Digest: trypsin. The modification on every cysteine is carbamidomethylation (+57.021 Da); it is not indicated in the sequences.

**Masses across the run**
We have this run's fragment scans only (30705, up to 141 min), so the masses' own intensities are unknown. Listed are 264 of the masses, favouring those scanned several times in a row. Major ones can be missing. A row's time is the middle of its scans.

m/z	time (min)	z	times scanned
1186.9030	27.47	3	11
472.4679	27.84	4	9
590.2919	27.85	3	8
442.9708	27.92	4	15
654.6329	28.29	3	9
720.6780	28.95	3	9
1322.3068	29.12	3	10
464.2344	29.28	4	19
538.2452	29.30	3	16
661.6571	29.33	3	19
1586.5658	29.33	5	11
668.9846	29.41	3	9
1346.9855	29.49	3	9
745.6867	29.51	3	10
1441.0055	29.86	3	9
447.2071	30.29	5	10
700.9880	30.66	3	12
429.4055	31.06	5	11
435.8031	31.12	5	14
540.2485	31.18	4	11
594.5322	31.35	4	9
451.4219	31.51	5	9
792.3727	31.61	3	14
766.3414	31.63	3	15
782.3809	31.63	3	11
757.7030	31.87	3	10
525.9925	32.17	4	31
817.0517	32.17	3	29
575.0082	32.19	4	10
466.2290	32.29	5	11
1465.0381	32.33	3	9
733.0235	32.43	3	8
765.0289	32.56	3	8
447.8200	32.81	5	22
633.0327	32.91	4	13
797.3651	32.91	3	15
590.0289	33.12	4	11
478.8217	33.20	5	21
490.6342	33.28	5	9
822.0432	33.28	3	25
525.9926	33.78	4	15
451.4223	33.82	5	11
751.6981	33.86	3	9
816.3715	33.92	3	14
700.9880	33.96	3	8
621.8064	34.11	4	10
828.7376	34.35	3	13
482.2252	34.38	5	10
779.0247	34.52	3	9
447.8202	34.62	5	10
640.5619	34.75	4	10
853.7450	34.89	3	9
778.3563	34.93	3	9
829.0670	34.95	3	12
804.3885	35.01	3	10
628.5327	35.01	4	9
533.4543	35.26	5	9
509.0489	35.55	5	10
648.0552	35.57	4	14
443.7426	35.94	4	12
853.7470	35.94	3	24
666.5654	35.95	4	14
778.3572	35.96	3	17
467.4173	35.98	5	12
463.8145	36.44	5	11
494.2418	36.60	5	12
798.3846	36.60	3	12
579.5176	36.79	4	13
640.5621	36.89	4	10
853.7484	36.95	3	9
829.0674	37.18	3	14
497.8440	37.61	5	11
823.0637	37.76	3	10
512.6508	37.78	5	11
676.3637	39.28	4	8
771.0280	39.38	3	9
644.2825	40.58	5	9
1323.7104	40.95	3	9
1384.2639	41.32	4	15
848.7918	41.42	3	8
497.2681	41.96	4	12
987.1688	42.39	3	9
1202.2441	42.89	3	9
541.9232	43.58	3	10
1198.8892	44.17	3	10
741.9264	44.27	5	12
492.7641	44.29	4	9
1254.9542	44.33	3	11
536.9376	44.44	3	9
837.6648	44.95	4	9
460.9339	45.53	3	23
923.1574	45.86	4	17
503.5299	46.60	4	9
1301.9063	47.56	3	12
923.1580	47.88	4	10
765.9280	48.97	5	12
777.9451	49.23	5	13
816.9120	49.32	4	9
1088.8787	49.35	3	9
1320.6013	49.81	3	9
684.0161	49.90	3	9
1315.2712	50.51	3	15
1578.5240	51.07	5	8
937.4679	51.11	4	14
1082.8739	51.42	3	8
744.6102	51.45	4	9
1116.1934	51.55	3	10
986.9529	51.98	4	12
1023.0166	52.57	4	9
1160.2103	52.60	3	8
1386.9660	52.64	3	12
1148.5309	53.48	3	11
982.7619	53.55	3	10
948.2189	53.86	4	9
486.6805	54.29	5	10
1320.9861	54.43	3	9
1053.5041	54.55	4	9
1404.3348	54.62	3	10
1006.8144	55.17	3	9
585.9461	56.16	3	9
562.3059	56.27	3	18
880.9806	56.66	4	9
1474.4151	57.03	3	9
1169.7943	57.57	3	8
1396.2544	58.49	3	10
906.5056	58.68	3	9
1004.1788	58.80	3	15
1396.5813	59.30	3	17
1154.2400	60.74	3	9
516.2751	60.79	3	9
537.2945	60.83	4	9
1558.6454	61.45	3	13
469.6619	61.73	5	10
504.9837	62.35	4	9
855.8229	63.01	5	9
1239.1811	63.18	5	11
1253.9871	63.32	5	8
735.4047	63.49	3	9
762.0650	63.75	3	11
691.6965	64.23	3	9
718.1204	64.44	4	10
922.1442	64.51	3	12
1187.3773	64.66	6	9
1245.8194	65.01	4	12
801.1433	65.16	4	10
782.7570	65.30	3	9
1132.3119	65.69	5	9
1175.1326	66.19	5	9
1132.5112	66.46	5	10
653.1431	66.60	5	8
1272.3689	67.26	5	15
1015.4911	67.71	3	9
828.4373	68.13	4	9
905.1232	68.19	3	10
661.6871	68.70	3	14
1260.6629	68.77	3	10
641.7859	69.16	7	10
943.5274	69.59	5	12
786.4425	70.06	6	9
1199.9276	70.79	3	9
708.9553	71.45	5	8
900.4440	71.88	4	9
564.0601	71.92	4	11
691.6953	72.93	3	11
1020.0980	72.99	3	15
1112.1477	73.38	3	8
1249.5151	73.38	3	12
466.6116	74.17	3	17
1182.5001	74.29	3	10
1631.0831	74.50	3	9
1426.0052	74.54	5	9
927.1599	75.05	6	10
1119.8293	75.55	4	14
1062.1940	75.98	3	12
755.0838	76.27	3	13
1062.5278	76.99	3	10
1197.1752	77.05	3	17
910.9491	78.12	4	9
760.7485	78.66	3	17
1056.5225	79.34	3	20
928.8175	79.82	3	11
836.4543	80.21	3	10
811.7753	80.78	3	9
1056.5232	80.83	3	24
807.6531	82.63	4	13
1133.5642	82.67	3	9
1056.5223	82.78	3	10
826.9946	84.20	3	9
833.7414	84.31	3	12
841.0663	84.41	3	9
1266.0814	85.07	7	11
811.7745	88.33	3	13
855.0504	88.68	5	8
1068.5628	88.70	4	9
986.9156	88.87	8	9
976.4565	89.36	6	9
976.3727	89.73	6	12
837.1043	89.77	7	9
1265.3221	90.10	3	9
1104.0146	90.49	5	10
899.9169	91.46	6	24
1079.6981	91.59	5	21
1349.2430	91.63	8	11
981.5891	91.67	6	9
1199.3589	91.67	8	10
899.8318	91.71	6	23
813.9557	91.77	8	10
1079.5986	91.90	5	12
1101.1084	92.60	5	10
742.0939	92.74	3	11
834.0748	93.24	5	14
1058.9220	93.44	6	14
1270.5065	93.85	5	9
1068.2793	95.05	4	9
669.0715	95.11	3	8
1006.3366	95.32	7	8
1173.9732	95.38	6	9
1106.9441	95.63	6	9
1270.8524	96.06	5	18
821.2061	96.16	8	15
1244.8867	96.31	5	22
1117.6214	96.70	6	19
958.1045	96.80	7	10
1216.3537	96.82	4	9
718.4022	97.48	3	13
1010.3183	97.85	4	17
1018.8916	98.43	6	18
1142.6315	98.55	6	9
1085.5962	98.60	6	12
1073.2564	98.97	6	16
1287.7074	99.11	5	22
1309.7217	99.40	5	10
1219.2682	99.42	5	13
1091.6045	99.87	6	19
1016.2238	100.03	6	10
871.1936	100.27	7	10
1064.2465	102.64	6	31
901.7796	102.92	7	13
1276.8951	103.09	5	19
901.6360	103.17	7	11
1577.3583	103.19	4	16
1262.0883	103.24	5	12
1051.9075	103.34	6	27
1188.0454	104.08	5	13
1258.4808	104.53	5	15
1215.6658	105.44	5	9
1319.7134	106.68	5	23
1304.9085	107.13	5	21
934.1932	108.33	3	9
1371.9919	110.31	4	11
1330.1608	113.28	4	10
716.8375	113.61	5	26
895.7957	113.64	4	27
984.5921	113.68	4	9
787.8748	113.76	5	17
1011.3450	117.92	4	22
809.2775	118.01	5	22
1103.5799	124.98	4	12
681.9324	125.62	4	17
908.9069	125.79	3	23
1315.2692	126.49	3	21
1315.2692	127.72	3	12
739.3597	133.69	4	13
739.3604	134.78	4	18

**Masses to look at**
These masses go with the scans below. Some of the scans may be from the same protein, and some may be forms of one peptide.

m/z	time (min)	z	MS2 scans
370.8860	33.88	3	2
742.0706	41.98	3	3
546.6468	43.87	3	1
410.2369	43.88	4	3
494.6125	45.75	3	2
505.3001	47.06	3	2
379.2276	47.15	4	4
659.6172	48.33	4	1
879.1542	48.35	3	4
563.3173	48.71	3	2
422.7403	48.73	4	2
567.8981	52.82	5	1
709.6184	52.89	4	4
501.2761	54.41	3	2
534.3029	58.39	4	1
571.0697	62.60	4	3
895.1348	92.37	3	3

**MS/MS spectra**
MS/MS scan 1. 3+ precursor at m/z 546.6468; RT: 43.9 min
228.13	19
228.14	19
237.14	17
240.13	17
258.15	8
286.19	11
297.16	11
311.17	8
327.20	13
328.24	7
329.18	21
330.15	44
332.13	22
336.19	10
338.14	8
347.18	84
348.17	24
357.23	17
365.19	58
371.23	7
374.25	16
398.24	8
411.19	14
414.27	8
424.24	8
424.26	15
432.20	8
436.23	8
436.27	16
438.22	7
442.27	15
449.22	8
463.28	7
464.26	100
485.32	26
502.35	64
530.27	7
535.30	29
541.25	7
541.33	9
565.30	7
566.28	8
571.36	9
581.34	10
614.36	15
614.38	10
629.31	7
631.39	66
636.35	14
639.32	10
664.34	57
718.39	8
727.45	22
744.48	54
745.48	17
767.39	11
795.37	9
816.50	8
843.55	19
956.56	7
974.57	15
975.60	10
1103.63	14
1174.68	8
Best hit: HVQVAEMVIEKAKR
Posterior probability: 0.99
Lower-ranked matches: n/a
Peak identities: 464.26 is b4 | 347.18 is b3-H2O | 631.39 is y5 | 502.35 is y4 | 365.19 is b3 | 664.34 is b6 | 744.48 is y6 | 535.30 is b5 | 485.32 is y4-NH3 | 348.17 is b3-NH3 | 727.45 is y6-NH3 | 332.13 is AEM internal | 329.18 is EKA internal | 228.13 is VQ internal | 843.55 is y7 | 357.23 is y3-NH3 | 240.13 is EK-H2O internal | 374.25 is y3 | 974.57 is y8 | 442.27 is IEKA internal | 614.36 is y5-NH3 | 1103.63 is y9 | 327.20 is VQV internal | 286.19 is y2-NH3 | 311.17 is EKA-H2O internal | 398.24 is VQVA internal | 258.15 is EK internal | 1174.68 is y10 | 371.23 is IEK internal | 328.24 is KAK internal

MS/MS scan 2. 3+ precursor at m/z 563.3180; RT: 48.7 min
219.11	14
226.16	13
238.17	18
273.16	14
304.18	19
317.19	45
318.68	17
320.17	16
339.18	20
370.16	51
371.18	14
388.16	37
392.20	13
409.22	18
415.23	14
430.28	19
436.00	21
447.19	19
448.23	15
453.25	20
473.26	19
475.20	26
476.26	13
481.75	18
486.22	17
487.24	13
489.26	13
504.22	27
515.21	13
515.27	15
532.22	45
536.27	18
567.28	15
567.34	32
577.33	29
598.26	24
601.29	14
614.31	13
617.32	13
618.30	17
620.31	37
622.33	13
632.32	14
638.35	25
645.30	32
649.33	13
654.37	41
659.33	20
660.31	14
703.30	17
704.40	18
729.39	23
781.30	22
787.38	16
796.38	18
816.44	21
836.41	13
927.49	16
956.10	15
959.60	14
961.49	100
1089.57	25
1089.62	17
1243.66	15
Best hit: IAFLGPKGSYSHLAAR
Posterior probability: 0.99
Lower-ranked matches: n/a
Peak identities: 961.49 is y9 | 317.19 is y3 | 654.37 is y6 | 388.16 is YSH internal | 567.34 is y5 | 430.28 is y4 | 409.22 is y7++ | 318.68 is y6-H2O++ | 1243.66 is y12 | 273.16 is KGS internal | 622.33 is y12++

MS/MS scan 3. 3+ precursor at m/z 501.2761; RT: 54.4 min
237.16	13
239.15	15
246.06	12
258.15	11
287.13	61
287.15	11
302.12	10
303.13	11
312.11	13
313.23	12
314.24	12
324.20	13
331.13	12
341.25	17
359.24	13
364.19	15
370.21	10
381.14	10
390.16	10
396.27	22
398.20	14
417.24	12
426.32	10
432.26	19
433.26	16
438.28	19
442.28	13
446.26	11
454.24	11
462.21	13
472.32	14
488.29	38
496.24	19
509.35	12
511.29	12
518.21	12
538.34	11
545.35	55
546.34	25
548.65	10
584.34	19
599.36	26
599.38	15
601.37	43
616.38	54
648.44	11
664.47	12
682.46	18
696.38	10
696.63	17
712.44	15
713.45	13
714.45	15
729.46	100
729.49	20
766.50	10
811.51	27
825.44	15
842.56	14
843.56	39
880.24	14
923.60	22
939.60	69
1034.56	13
Best hit: MTSENPLLALREK
Posterior probability: 0.99
Lower-ranked matches: n/a
Peak identities: 729.46 is y6 | 939.60 is y8 | 545.35 is y4 | 616.38 is y5 | 599.36 is y5-NH3 | 432.26 is y3 | 712.44 is y6-NH3 | 842.56 is y7 | 331.13 is SEN internal | 258.15 is y2-H2O | 302.12 is b3-H2O

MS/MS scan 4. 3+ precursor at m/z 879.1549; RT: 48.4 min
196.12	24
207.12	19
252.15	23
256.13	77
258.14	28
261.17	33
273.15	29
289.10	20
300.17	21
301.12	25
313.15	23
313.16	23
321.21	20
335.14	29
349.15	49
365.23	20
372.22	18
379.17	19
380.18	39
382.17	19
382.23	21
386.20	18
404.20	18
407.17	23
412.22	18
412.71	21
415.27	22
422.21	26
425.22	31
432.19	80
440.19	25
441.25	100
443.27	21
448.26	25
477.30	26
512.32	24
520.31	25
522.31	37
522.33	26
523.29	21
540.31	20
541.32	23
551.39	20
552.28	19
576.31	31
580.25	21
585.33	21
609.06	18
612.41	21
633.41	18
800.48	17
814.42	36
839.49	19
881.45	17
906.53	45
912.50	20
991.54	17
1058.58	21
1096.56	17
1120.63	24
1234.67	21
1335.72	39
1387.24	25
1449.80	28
Best hit: AYNTVVPASGKVLTGGVDANALHRPK
Posterior probability: 0.60
Lower-ranked matches: n/a
Peak identities: 432.19 is b4-H2O | 349.15 is b3 | 906.53 is y8 | 1335.72 is y13 | 1120.63 is y10 | 1234.67 is y12 | 207.12 is a2

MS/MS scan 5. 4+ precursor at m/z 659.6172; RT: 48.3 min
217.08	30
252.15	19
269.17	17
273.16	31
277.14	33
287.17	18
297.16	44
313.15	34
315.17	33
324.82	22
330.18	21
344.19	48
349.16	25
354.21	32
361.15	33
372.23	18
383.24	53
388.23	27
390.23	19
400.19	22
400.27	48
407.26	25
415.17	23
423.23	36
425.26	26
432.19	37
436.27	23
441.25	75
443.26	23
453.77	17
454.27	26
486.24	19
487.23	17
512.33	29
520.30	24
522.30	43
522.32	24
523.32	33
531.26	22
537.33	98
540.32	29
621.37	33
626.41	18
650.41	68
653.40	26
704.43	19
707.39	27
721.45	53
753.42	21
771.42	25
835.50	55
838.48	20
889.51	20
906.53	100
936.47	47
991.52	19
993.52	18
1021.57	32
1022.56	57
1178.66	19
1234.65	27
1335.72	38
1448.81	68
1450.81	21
Best hit: AYNTVVPASGKVLTGGVDANALHRPK
Posterior probability: 0.90
Lower-ranked matches: n/a
Peak identities: 906.53 is y8 | 537.33 is y4 | 441.25 is PASGK internal | 650.41 is y5 | 1448.81 is y14 | 835.50 is y7 | 383.24 is y3-NH3 | 721.45 is y6 | 400.27 is y3 | 344.19 is ASGK internal | 297.16 is NTV-H2O internal | 1335.72 is y13 | 432.19 is b4-H2O | 313.15 is PASG internal | 315.17 is NTV internal | 1021.57 is y9 | 273.16 is SGK internal | 540.32 is PASGKV internal | 1234.65 is y12 | 349.16 is b3 | 520.30 is y4-NH3 | 531.26 is b5-H2O | 889.51 is y8-NH3 | 838.48 is y16++ | 704.43 is y6-NH3 | 993.52 is b21++ | 453.77 is y8++ | 269.17 is y4++

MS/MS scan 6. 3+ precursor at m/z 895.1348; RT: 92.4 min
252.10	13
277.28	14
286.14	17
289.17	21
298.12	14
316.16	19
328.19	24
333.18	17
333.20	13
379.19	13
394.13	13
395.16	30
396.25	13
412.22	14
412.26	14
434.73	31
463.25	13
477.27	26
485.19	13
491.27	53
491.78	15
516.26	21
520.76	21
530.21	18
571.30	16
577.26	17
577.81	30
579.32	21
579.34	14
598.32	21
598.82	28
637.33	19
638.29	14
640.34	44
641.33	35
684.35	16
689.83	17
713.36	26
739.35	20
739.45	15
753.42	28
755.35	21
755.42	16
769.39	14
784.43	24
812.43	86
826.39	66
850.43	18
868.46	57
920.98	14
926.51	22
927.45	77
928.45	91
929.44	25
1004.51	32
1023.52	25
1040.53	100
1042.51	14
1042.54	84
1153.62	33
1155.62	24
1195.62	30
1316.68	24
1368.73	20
Best hit: TAPGEKEVIDLVDYLLTSCFVTGR
Posterior probability: 0.90
Lower-ranked matches: n/a
Peak identities: 1040.53 is b10 | 928.45 is y8 isotope | 812.43 is b8 | 927.45 is y8 | 826.39 is y7 | 1153.62 is b11 | 328.19 is VID internal | 1316.68 is y11 | 520.76 is b10++ | 579.32 is y5 | 739.35 is y6 | 316.16 is y3-NH3 | 333.18 is y3 | 684.35 is b13++ | 920.98 is b17-NH3++ | 463.25 is b9++

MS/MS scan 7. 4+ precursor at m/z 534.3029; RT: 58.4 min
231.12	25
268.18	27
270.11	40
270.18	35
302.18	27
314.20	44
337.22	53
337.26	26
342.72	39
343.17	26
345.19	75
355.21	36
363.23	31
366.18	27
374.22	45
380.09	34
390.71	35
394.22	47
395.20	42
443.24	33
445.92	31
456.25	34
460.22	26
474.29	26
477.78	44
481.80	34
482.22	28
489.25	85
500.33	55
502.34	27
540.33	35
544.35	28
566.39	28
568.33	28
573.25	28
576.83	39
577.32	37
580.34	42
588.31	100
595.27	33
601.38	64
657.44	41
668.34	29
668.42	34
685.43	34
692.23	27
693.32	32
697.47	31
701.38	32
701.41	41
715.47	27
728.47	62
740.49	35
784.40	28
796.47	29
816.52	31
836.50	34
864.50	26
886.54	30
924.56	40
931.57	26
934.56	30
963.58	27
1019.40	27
Best hit: TSRKVLFTQAGMLLVDQAR
Posterior probability: 0.90
Lower-ranked matches: n/a
Peak identities: 588.31 is y5 | 489.25 is y4 | 345.19 is b3 | 374.22 is y3 | 657.44 is a6 | 668.42 is b6-NH3 | 685.43 is b6 | 701.38 is y6 | 796.47 is y7-H2O

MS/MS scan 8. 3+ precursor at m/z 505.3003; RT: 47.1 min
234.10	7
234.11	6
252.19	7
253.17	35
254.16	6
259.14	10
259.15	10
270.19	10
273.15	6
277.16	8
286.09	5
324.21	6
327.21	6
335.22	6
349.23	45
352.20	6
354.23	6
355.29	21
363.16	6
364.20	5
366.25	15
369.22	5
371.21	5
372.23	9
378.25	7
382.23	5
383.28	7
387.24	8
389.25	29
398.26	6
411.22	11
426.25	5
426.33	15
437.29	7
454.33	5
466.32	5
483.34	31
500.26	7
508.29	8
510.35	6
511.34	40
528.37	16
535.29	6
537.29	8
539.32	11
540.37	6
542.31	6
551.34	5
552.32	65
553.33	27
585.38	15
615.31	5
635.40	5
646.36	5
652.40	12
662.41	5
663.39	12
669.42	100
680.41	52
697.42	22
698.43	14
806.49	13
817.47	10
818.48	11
Best hit: LRLAGWHKYLTR
Posterior probability: 0.99
Lower-ranked matches: n/a
Peak identities: 669.42 is a6 | 552.32 is y4 | 680.41 is y5 | 511.34 is b5 | 253.17 is b2-NH3 | 483.34 is a5 | 389.25 is y3 | 697.42 is b6 | 355.29 is a3 | 366.25 is b3-NH3 | 663.39 is y5-NH3 | 817.47 is y6 | 270.19 is b2 | 259.14 is y2-NH3 | 372.23 is y3-NH3 | 383.28 is b3 | 437.29 is b4-NH3 | 542.31 is HKYL internal | 535.29 is y4-NH3 | 662.41 is y5-H2O | 615.31 is WHKY internal

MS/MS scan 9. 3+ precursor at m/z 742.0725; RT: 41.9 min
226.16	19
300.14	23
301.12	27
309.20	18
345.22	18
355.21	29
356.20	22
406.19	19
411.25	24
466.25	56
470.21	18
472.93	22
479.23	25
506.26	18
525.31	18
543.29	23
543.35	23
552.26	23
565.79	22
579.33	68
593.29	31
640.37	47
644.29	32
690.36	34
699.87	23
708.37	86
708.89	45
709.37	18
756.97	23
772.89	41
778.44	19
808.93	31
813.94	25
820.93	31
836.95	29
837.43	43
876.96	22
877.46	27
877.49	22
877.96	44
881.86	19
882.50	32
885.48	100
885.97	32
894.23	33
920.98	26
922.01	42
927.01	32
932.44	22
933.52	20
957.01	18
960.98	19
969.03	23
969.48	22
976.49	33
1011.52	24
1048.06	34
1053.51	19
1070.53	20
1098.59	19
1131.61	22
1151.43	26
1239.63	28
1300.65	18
Best hit: IGVNAPKEVSVHREEIYQR
Posterior probability: 0.90
Lower-ranked matches: n/a
Peak identities: 885.48 is y14++ | 708.37 is y5 | 579.33 is y4 | 466.25 is y3 | 640.37 is PKEVSV internal | 877.96 is y14-NH3++ 2nd isotope | 837.43 is y6 | 772.89 is y12++ | 690.36 is y5-H2O | 976.49 is y7-NH3 | 836.95 is y13++ | 877.46 is y14-NH3++ isotope | 920.98 is y15++ | 552.26 is HREE internal | 699.87 is y11-NH3++ | 969.03 is y16-H2O++ | 565.79 is y8++ | 876.96 is y14-NH3++ | 969.48 is y16-NH3++

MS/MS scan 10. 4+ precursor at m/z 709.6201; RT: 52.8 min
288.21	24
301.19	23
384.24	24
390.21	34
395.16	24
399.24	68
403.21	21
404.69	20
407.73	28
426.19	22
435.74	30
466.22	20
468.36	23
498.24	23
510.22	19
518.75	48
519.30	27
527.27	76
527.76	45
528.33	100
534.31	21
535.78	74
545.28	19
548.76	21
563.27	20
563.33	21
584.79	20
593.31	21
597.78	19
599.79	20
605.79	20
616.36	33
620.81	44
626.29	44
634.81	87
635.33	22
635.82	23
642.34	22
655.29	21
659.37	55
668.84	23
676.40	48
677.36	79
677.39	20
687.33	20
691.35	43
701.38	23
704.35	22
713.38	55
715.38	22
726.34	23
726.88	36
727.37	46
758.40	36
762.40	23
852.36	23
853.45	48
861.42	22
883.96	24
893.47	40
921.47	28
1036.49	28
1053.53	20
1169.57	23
Best hit: RLEYRGYDSAGLAVVDAEGHMTRLR
Posterior probability: 0.90
Lower-ranked matches: n/a
Peak identities: 528.33 is y4-NH3 | 634.81 is b11++ | 527.27 is y9-NH3++ | 535.78 is y9++ | 399.24 is b3 | 659.37 is y5-NH3 | 518.75 is b8-NH3++ | 676.40 is y5 | 853.45 is y7-NH3 | 626.29 is b11-NH3++ | 691.35 is b12++ | 726.88 is b13++ | 758.40 is b6-NH3 | 435.74 is y7++ | 1036.49 is b8-NH3 | 921.47 is b7-NH3 | 288.21 is y2 | 701.38 is b5-NH3 | 593.31 is y10++ | 584.79 is y10-NH3++ | 1053.53 is y9-NH3 | 545.28 is b4-NH3 | 597.78 is b10-NH3++

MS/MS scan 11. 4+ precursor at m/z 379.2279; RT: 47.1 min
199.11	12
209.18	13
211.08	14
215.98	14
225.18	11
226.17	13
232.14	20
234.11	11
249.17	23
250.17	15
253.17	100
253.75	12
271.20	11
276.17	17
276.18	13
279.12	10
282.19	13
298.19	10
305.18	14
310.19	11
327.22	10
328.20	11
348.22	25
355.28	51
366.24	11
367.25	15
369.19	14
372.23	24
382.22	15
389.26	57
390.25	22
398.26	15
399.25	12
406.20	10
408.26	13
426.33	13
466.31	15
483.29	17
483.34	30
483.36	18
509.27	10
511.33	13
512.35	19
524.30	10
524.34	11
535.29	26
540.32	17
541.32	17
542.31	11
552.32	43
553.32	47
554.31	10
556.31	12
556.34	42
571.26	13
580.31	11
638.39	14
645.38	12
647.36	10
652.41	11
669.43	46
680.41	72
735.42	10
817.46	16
Same neutral mass as scan 8, in a different charge state and at about the same time. The peaks in common include scan 8's b5, y3, y4, y5 and y6.
Best hit: LRLAGWHKYLTR
Posterior probability: 0.99
Lower-ranked matches: n/a
Peak identities: 253.17 is b2-NH3 | 680.41 is y5 | 389.26 is y3 | 355.28 is a3 | 552.32 is y4 | 483.34 is a5 | 535.29 is y4-NH3 | 372.23 is y3-NH3 | 276.17 is y2 | 817.46 is y6 | 511.33 is b5 | 542.31 is HKYL internal | 509.27 is GWHK internal | 554.31 is b9-H2O++

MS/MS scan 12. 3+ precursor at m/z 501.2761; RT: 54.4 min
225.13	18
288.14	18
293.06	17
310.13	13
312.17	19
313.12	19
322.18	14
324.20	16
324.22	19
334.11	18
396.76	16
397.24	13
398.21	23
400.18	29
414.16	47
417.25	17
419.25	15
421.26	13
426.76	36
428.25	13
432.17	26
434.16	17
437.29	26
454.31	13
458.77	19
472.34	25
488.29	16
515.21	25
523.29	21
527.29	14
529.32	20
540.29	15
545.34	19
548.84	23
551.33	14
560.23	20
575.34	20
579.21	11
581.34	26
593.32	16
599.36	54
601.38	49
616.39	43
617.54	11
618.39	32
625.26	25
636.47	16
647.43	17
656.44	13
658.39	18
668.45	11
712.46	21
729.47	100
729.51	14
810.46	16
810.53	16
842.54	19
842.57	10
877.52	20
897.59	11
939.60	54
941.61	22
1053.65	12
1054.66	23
Same precursor as scan 3 and at about the same time. The peaks in common include that scan's y4, y5, y6, y7 and y8.
Best hit: MTSENPLLALREK
Posterior probability: 0.99
Lower-ranked matches: n/a
Peak identities: 729.47 is y6 | 599.36 is y5-NH3 | 939.60 is y8 | 616.39 is y5 | 545.34 is y4 | 842.54 is y7 | 1053.65 is y9

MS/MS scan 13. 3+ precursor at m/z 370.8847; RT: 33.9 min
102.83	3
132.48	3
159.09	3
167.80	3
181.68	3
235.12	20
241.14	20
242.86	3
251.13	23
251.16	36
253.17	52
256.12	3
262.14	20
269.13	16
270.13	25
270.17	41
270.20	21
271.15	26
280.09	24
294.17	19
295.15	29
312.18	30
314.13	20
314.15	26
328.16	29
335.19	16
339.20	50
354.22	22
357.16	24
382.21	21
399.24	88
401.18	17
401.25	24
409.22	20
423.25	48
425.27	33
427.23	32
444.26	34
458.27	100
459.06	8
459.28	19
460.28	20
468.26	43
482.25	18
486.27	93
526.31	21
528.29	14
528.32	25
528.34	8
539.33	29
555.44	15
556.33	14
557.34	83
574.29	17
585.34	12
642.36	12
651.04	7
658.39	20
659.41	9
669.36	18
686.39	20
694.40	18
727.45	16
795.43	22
Best hit: IRESVTIHR
Posterior probability: 0.99
Lower-ranked matches: n/a
Peak identities: 458.27 is a4 | 486.27 is b4 | 399.24 is b3 | 557.34 is a5 | 253.17 is b2-NH3 | 468.26 is b4-H2O | 425.27 is y3 | 312.18 is y2 | 295.15 is y2-NH3 | 270.20 is b2 | 382.21 is b3-NH3 | 526.31 is y4 | 235.12 is b4-NH3++ | 686.39 is b6 | 669.36 is b6-NH3 | 694.40 is y6-H2O | 335.19 is b6-NH3++ | 585.34 is b5

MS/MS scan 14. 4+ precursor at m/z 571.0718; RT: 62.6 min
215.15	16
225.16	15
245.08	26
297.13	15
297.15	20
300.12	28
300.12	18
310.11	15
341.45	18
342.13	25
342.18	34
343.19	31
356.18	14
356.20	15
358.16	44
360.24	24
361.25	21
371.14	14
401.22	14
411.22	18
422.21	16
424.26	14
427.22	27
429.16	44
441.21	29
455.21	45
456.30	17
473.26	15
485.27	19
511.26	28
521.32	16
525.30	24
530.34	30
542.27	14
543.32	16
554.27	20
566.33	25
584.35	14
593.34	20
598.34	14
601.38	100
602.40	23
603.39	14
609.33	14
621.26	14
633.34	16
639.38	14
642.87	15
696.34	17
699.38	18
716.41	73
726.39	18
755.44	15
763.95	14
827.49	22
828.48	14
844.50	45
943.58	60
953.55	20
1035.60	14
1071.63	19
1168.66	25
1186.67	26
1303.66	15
Best hit: ALTGLSPDEIVNQVKDAGLKGR
Posterior probability: 0.99
Lower-ranked matches: n/a
Peak identities: 601.38 is y6 | 716.41 is y7 | 943.58 is y9 | 844.50 is y8 | 358.16 is DEI internal | 429.16 is SPDE internal | 342.18 is VNQ internal | 530.34 is y5 | 1168.66 is y11-NH3 | 360.24 is y3 | 525.30 is b6-H2O | 593.34 is y11++ | 1071.63 is y10 | 699.38 is y7-NH3 | 456.30 is y4-NH3 | 543.32 is b6 | 642.87 is y12++ | 584.35 is y6-NH3 | 609.33 is y17+++ | 763.95 is y14++

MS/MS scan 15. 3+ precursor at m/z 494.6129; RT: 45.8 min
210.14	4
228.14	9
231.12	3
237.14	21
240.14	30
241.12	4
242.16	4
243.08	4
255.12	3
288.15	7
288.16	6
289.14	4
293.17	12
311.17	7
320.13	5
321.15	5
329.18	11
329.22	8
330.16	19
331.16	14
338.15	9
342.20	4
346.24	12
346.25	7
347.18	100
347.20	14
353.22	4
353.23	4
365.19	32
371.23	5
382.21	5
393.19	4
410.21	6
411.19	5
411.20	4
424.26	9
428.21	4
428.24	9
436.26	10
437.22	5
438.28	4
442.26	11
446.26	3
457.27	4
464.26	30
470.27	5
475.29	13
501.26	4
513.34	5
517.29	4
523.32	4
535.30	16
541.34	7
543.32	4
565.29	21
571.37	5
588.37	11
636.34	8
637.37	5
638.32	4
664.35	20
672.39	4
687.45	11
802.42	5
Relative to scan 1, this peptide measures about 156.10 Da lighter. Recurring here: scan 1's b3, b4, b5 and b6. Moved by the same mass: scan 1's y4 to 346.24 (y3 here), y5 to 475.29 (y4 here), y6 to 588.37 (y5 here), y7 to 687.45 (y6 here).
Best hit: HVQVAEMVIEKAK
Posterior probability: 0.99
Lower-ranked matches: n/a
Peak identities: 347.18 is b3-H2O | 365.19 is b3 | 464.26 is b4 | 237.14 is b2 | 664.35 is b6 | 535.30 is b5 | 475.29 is y4 | 346.24 is y3 | 687.45 is y6 | 588.37 is y5 | 329.18 is EKA internal | 329.22 is y3-NH3 | 636.34 is a6 | 371.23 is IEK internal | 342.20 is VIE internal | 457.27 is y4-H2O | 428.21 is QVAE internal | 517.29 is b5-H2O | 353.22 is IEK-H2O internal | 501.26 is y9-NH3++ | 446.26 is b4-H2O

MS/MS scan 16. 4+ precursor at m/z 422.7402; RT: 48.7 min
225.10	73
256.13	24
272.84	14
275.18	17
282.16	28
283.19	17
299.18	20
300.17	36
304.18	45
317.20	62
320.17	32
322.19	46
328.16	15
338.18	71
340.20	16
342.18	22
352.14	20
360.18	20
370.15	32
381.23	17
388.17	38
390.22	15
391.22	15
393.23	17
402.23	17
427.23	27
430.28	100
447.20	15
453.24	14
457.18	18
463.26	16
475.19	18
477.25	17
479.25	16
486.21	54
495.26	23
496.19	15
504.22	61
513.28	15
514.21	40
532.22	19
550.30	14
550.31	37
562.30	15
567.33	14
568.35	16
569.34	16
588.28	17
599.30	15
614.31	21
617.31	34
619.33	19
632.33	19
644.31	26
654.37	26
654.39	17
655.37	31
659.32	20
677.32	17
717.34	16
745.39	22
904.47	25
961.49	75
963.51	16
The same neutral mass as scan 2, in a different charge state and at about the same time. The peaks in common include scan 2's y3, y4, y5, y6 and y9.
Best hit: IAFLGPKGSYSHLAAR
Posterior probability: 0.90
Lower-ranked matches: n/a
Peak identities: 430.28 is y4 | 961.49 is y9 | 338.18 is SHL internal | 317.20 is y3 | 322.19 is HLA internal | 550.31 is y5-NH3 | 300.17 is y3-NH3 | 320.17 is SHL-H2O internal | 654.37 is y6 | 904.47 is y8 | 299.18 is y3-H2O | 475.19 is SYSH internal | 393.23 is HLAA internal | 567.33 is y5

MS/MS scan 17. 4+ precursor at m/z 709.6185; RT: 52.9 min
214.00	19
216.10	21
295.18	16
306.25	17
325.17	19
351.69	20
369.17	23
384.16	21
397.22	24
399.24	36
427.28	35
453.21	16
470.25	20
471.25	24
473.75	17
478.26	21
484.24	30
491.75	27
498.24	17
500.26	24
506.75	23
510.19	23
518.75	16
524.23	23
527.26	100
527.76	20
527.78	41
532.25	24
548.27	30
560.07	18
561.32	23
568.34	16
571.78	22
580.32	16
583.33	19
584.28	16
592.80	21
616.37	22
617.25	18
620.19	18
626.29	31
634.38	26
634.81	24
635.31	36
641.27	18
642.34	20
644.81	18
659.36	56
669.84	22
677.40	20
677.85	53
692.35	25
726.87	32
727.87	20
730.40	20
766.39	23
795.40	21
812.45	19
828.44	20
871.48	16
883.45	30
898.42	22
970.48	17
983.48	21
Same precursor as scan 10 and at about the same time. The peaks in common include scan 10's b3, b11++ and b13++.
Best hit: RLEYRGYDSAGLAVVDAEGHMTRLR
Posterior probability: 0.90
Lower-ranked matches: n/a
Peak identities: 527.26 is b8++ | 659.36 is y5-NH3 | 399.24 is b3 | 635.31 is b11++ isotope | 427.28 is y3-NH3 | 726.87 is b13++ | 626.29 is b11-NH3++ | 883.45 is b16++ | 491.75 is y8-NH3++ | 634.81 is b11++ | 500.26 is y8++ | 983.48 is b18++ | 518.75 is b8-NH3++ | 584.28 is y10-H2O++

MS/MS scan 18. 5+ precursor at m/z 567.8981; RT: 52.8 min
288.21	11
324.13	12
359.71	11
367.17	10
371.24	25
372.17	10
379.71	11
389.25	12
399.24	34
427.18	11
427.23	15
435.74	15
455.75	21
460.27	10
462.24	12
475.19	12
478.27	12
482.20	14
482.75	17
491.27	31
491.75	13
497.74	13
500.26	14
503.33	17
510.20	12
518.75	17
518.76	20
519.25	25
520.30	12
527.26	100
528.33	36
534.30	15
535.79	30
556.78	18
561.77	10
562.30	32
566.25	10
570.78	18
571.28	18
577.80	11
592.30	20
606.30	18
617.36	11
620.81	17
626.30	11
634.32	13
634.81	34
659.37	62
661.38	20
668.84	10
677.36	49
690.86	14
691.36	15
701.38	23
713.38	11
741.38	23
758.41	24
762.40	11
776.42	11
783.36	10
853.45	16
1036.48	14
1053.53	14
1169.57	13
Same neutral mass as scan 10, at another charge and at about the same time. Recurring here: that scan's b3, b11++, b12++, y2, y7++ and y9++.
Best hit: RLEYRGYDSAGLAVVDAEGHMTRLR
Posterior probability: 0.90
Lower-ranked matches: n/a
Peak identities: 527.26 is b8++ | 659.37 is y5-NH3 | 528.33 is y4-NH3 | 399.24 is b3 | 634.81 is b11++ | 562.30 is b4 | 535.79 is y9++ | 371.24 is a3 | 758.41 is b6-NH3 | 701.38 is b5-NH3 | 606.30 is b10++ | 571.28 is b9++ isotope | 570.78 is b9++ | 518.75 is b8-NH3++ | 853.45 is y7-NH3 | 691.36 is b12++ | 435.74 is y7++ | 534.30 is a4 | 427.23 is y7-NH3++ | 1036.48 is b8-NH3 | 1053.53 is b8 | 500.26 is y8++ | 491.75 is y8-NH3++ | 634.32 is y11-NH3++ | 324.13 is EGH internal | 359.71 is b5++ | 427.18 is GHMT internal | 288.21 is y2 | 379.71 is b6-NH3++ | 626.30 is b11-NH3++ | 776.42 is b14++ | 561.77 is b9-H2O++

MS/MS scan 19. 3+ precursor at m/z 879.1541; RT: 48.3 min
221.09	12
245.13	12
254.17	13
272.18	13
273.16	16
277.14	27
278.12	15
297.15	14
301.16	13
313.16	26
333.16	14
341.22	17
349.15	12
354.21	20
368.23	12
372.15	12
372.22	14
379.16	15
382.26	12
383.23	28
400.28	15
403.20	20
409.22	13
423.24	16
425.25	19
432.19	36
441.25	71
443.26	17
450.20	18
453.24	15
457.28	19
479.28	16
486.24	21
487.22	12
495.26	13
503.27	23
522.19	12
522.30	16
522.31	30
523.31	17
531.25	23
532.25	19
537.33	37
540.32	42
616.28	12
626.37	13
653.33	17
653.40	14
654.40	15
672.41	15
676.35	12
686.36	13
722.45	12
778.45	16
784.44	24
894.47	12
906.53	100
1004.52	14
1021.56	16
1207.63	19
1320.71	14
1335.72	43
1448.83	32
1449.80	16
Same neutral mass as scan 5, at another charge and at about the same time. Recurring here: scan 5's b3, y4, y8, y9 and y13.
Best hit: AYNTVVPASGKVLTGGVDANALHRPK
Posterior probability: 0.60
Lower-ranked matches: n/a
Peak identities: 906.53 is y8 | 441.25 is PASGK internal | 1335.72 is y13 | 540.32 is PASGKV internal | 537.33 is y4 | 432.19 is b4-H2O | 531.25 is b5-H2O | 450.20 is b4 | 1021.56 is y9 | 273.16 is SGK internal | 372.22 is SGKV internal | 349.15 is b3

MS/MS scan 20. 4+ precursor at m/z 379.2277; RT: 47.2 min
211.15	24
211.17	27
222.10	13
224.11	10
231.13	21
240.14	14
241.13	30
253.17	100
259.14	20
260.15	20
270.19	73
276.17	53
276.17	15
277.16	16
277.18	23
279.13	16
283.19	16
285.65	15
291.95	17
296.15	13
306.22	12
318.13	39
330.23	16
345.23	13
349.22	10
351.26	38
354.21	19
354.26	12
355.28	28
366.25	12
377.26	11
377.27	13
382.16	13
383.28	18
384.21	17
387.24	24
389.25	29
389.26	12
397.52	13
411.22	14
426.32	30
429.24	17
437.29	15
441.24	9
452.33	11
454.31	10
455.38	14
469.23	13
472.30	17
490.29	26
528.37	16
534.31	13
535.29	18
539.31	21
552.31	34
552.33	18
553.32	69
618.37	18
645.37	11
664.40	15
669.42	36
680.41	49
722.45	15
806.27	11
Same precursor as scan 11 and at about the same time. Shared peaks include that scan's y2, y3, y4 and y5.
Best hit: LRLAGWHKYLTR
Posterior probability: 0.99
Lower-ranked matches: n/a
Peak identities: 270.19 is b2 | 276.17 is y2 | 680.41 is y5 | 552.31 is y4 | 426.32 is a4 | 389.25 is y3 | 355.28 is a3 | 259.14 is y2-NH3 | 535.29 is y4-NH3 | 534.31 is y4-H2O | 366.25 is b3-NH3 | 454.31 is b4

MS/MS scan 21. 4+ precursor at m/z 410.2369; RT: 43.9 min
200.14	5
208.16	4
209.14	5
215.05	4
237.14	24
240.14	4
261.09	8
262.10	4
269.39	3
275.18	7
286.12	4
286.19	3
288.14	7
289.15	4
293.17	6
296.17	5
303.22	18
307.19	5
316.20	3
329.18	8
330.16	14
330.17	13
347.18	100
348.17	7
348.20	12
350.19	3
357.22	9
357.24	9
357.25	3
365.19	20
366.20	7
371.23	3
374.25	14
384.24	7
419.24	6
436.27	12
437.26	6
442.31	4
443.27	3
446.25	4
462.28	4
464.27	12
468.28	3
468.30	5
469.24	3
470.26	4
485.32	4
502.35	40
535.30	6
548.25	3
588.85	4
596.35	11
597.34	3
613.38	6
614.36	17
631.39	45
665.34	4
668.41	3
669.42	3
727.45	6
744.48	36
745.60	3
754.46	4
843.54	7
The same neutral mass as scan 1, at another charge and at about the same time. The peaks in common include scan 1's b3, b4, b5, y3, y4, y5, y6 and y7.
Best hit: HVQVAEMVIEKAKR
Posterior probability: 0.99
Lower-ranked matches: n/a
Peak identities: 347.18 is b3-H2O | 631.39 is y5 | 502.35 is y4 | 744.48 is y6 | 237.14 is b2 | 365.19 is b3 | 303.22 is y2 | 614.36 is y5-NH3 | 374.25 is y3 | 464.27 is b4 | 357.22 is y3-NH3 | 261.09 is EM internal | 843.54 is y7 | 348.17 is b3-NH3 | 727.45 is y6-NH3 | 535.30 is b5 | 613.38 is y5-H2O | 307.19 is y5-H2O++ | 200.14 is KA internal | 209.14 is a2 | 446.25 is b4-H2O | 485.32 is y4-NH3 | 316.20 is y5++ | 286.19 is y2-NH3

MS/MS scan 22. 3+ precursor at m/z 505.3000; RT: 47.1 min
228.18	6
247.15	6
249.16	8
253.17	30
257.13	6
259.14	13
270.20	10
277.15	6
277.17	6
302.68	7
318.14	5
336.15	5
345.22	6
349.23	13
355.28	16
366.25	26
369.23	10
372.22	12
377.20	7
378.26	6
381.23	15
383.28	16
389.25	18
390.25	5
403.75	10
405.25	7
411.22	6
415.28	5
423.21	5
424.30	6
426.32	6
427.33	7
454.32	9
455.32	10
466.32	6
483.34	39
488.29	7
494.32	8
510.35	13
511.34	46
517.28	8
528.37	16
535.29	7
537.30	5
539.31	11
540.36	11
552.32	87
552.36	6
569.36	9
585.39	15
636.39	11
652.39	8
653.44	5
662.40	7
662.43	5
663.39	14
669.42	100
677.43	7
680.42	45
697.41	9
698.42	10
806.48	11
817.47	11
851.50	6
Same precursor as scan 8 and at about the same time. Shared peaks include scan 8's b2, b3, b5, b6, y3, y4, y5 and y6.
Best hit: LRLAGWHKYLTR
Posterior probability: 0.99
Lower-ranked matches: n/a
Peak identities: 669.42 is a6 | 552.32 is y4 | 511.34 is b5 | 680.42 is y5 | 483.34 is a5 | 253.17 is b2-NH3 | 366.25 is b3-NH3 | 389.25 is y3 | 383.28 is b3 | 355.28 is a3 | 663.39 is y5-NH3 | 259.14 is y2-NH3 | 372.22 is y3-NH3 | 817.47 is y6 | 270.20 is b2 | 454.32 is b4 | 697.41 is b6 | 494.32 is b5-NH3 | 249.16 is YL-CO internal | 662.40 is y5-H2O | 535.29 is y4-NH3 | 405.25 is KYL internal | 426.32 is a4 | 277.15 is YL internal

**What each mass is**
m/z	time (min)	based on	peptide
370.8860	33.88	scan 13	IRESVTIHR
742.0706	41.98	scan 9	IGVNAPKEVSVHREEIYQR
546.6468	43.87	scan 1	HVQVAEMVIEKAKR
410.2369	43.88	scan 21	HVQVAEMVIEKAKR
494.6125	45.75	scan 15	HVQVAEMVIEKAK
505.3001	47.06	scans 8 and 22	LRLAGWHKYLTR
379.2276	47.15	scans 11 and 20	LRLAGWHKYLTR
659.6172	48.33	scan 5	AYNTVVPASGKVLTGGVDANALHRPK
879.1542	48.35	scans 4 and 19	AYNTVVPASGKVLTGGVDANALHRPK (uncertain)
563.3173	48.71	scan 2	IAFLGPKGSYSHLAAR
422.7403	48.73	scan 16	IAFLGPKGSYSHLAAR
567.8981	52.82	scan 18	RLEYRGYDSAGLAVVDAEGHMTRLR
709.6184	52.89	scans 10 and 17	RLEYRGYDSAGLAVVDAEGHMTRLR
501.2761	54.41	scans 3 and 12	MTSENPLLALREK
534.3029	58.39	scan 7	TSRKVLFTQAGMLLVDQAR
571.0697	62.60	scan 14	ALTGLSPDEIVNQVKDAGLKGR
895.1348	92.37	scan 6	TAPGEKEVIDLVDYLLTSCFVTGR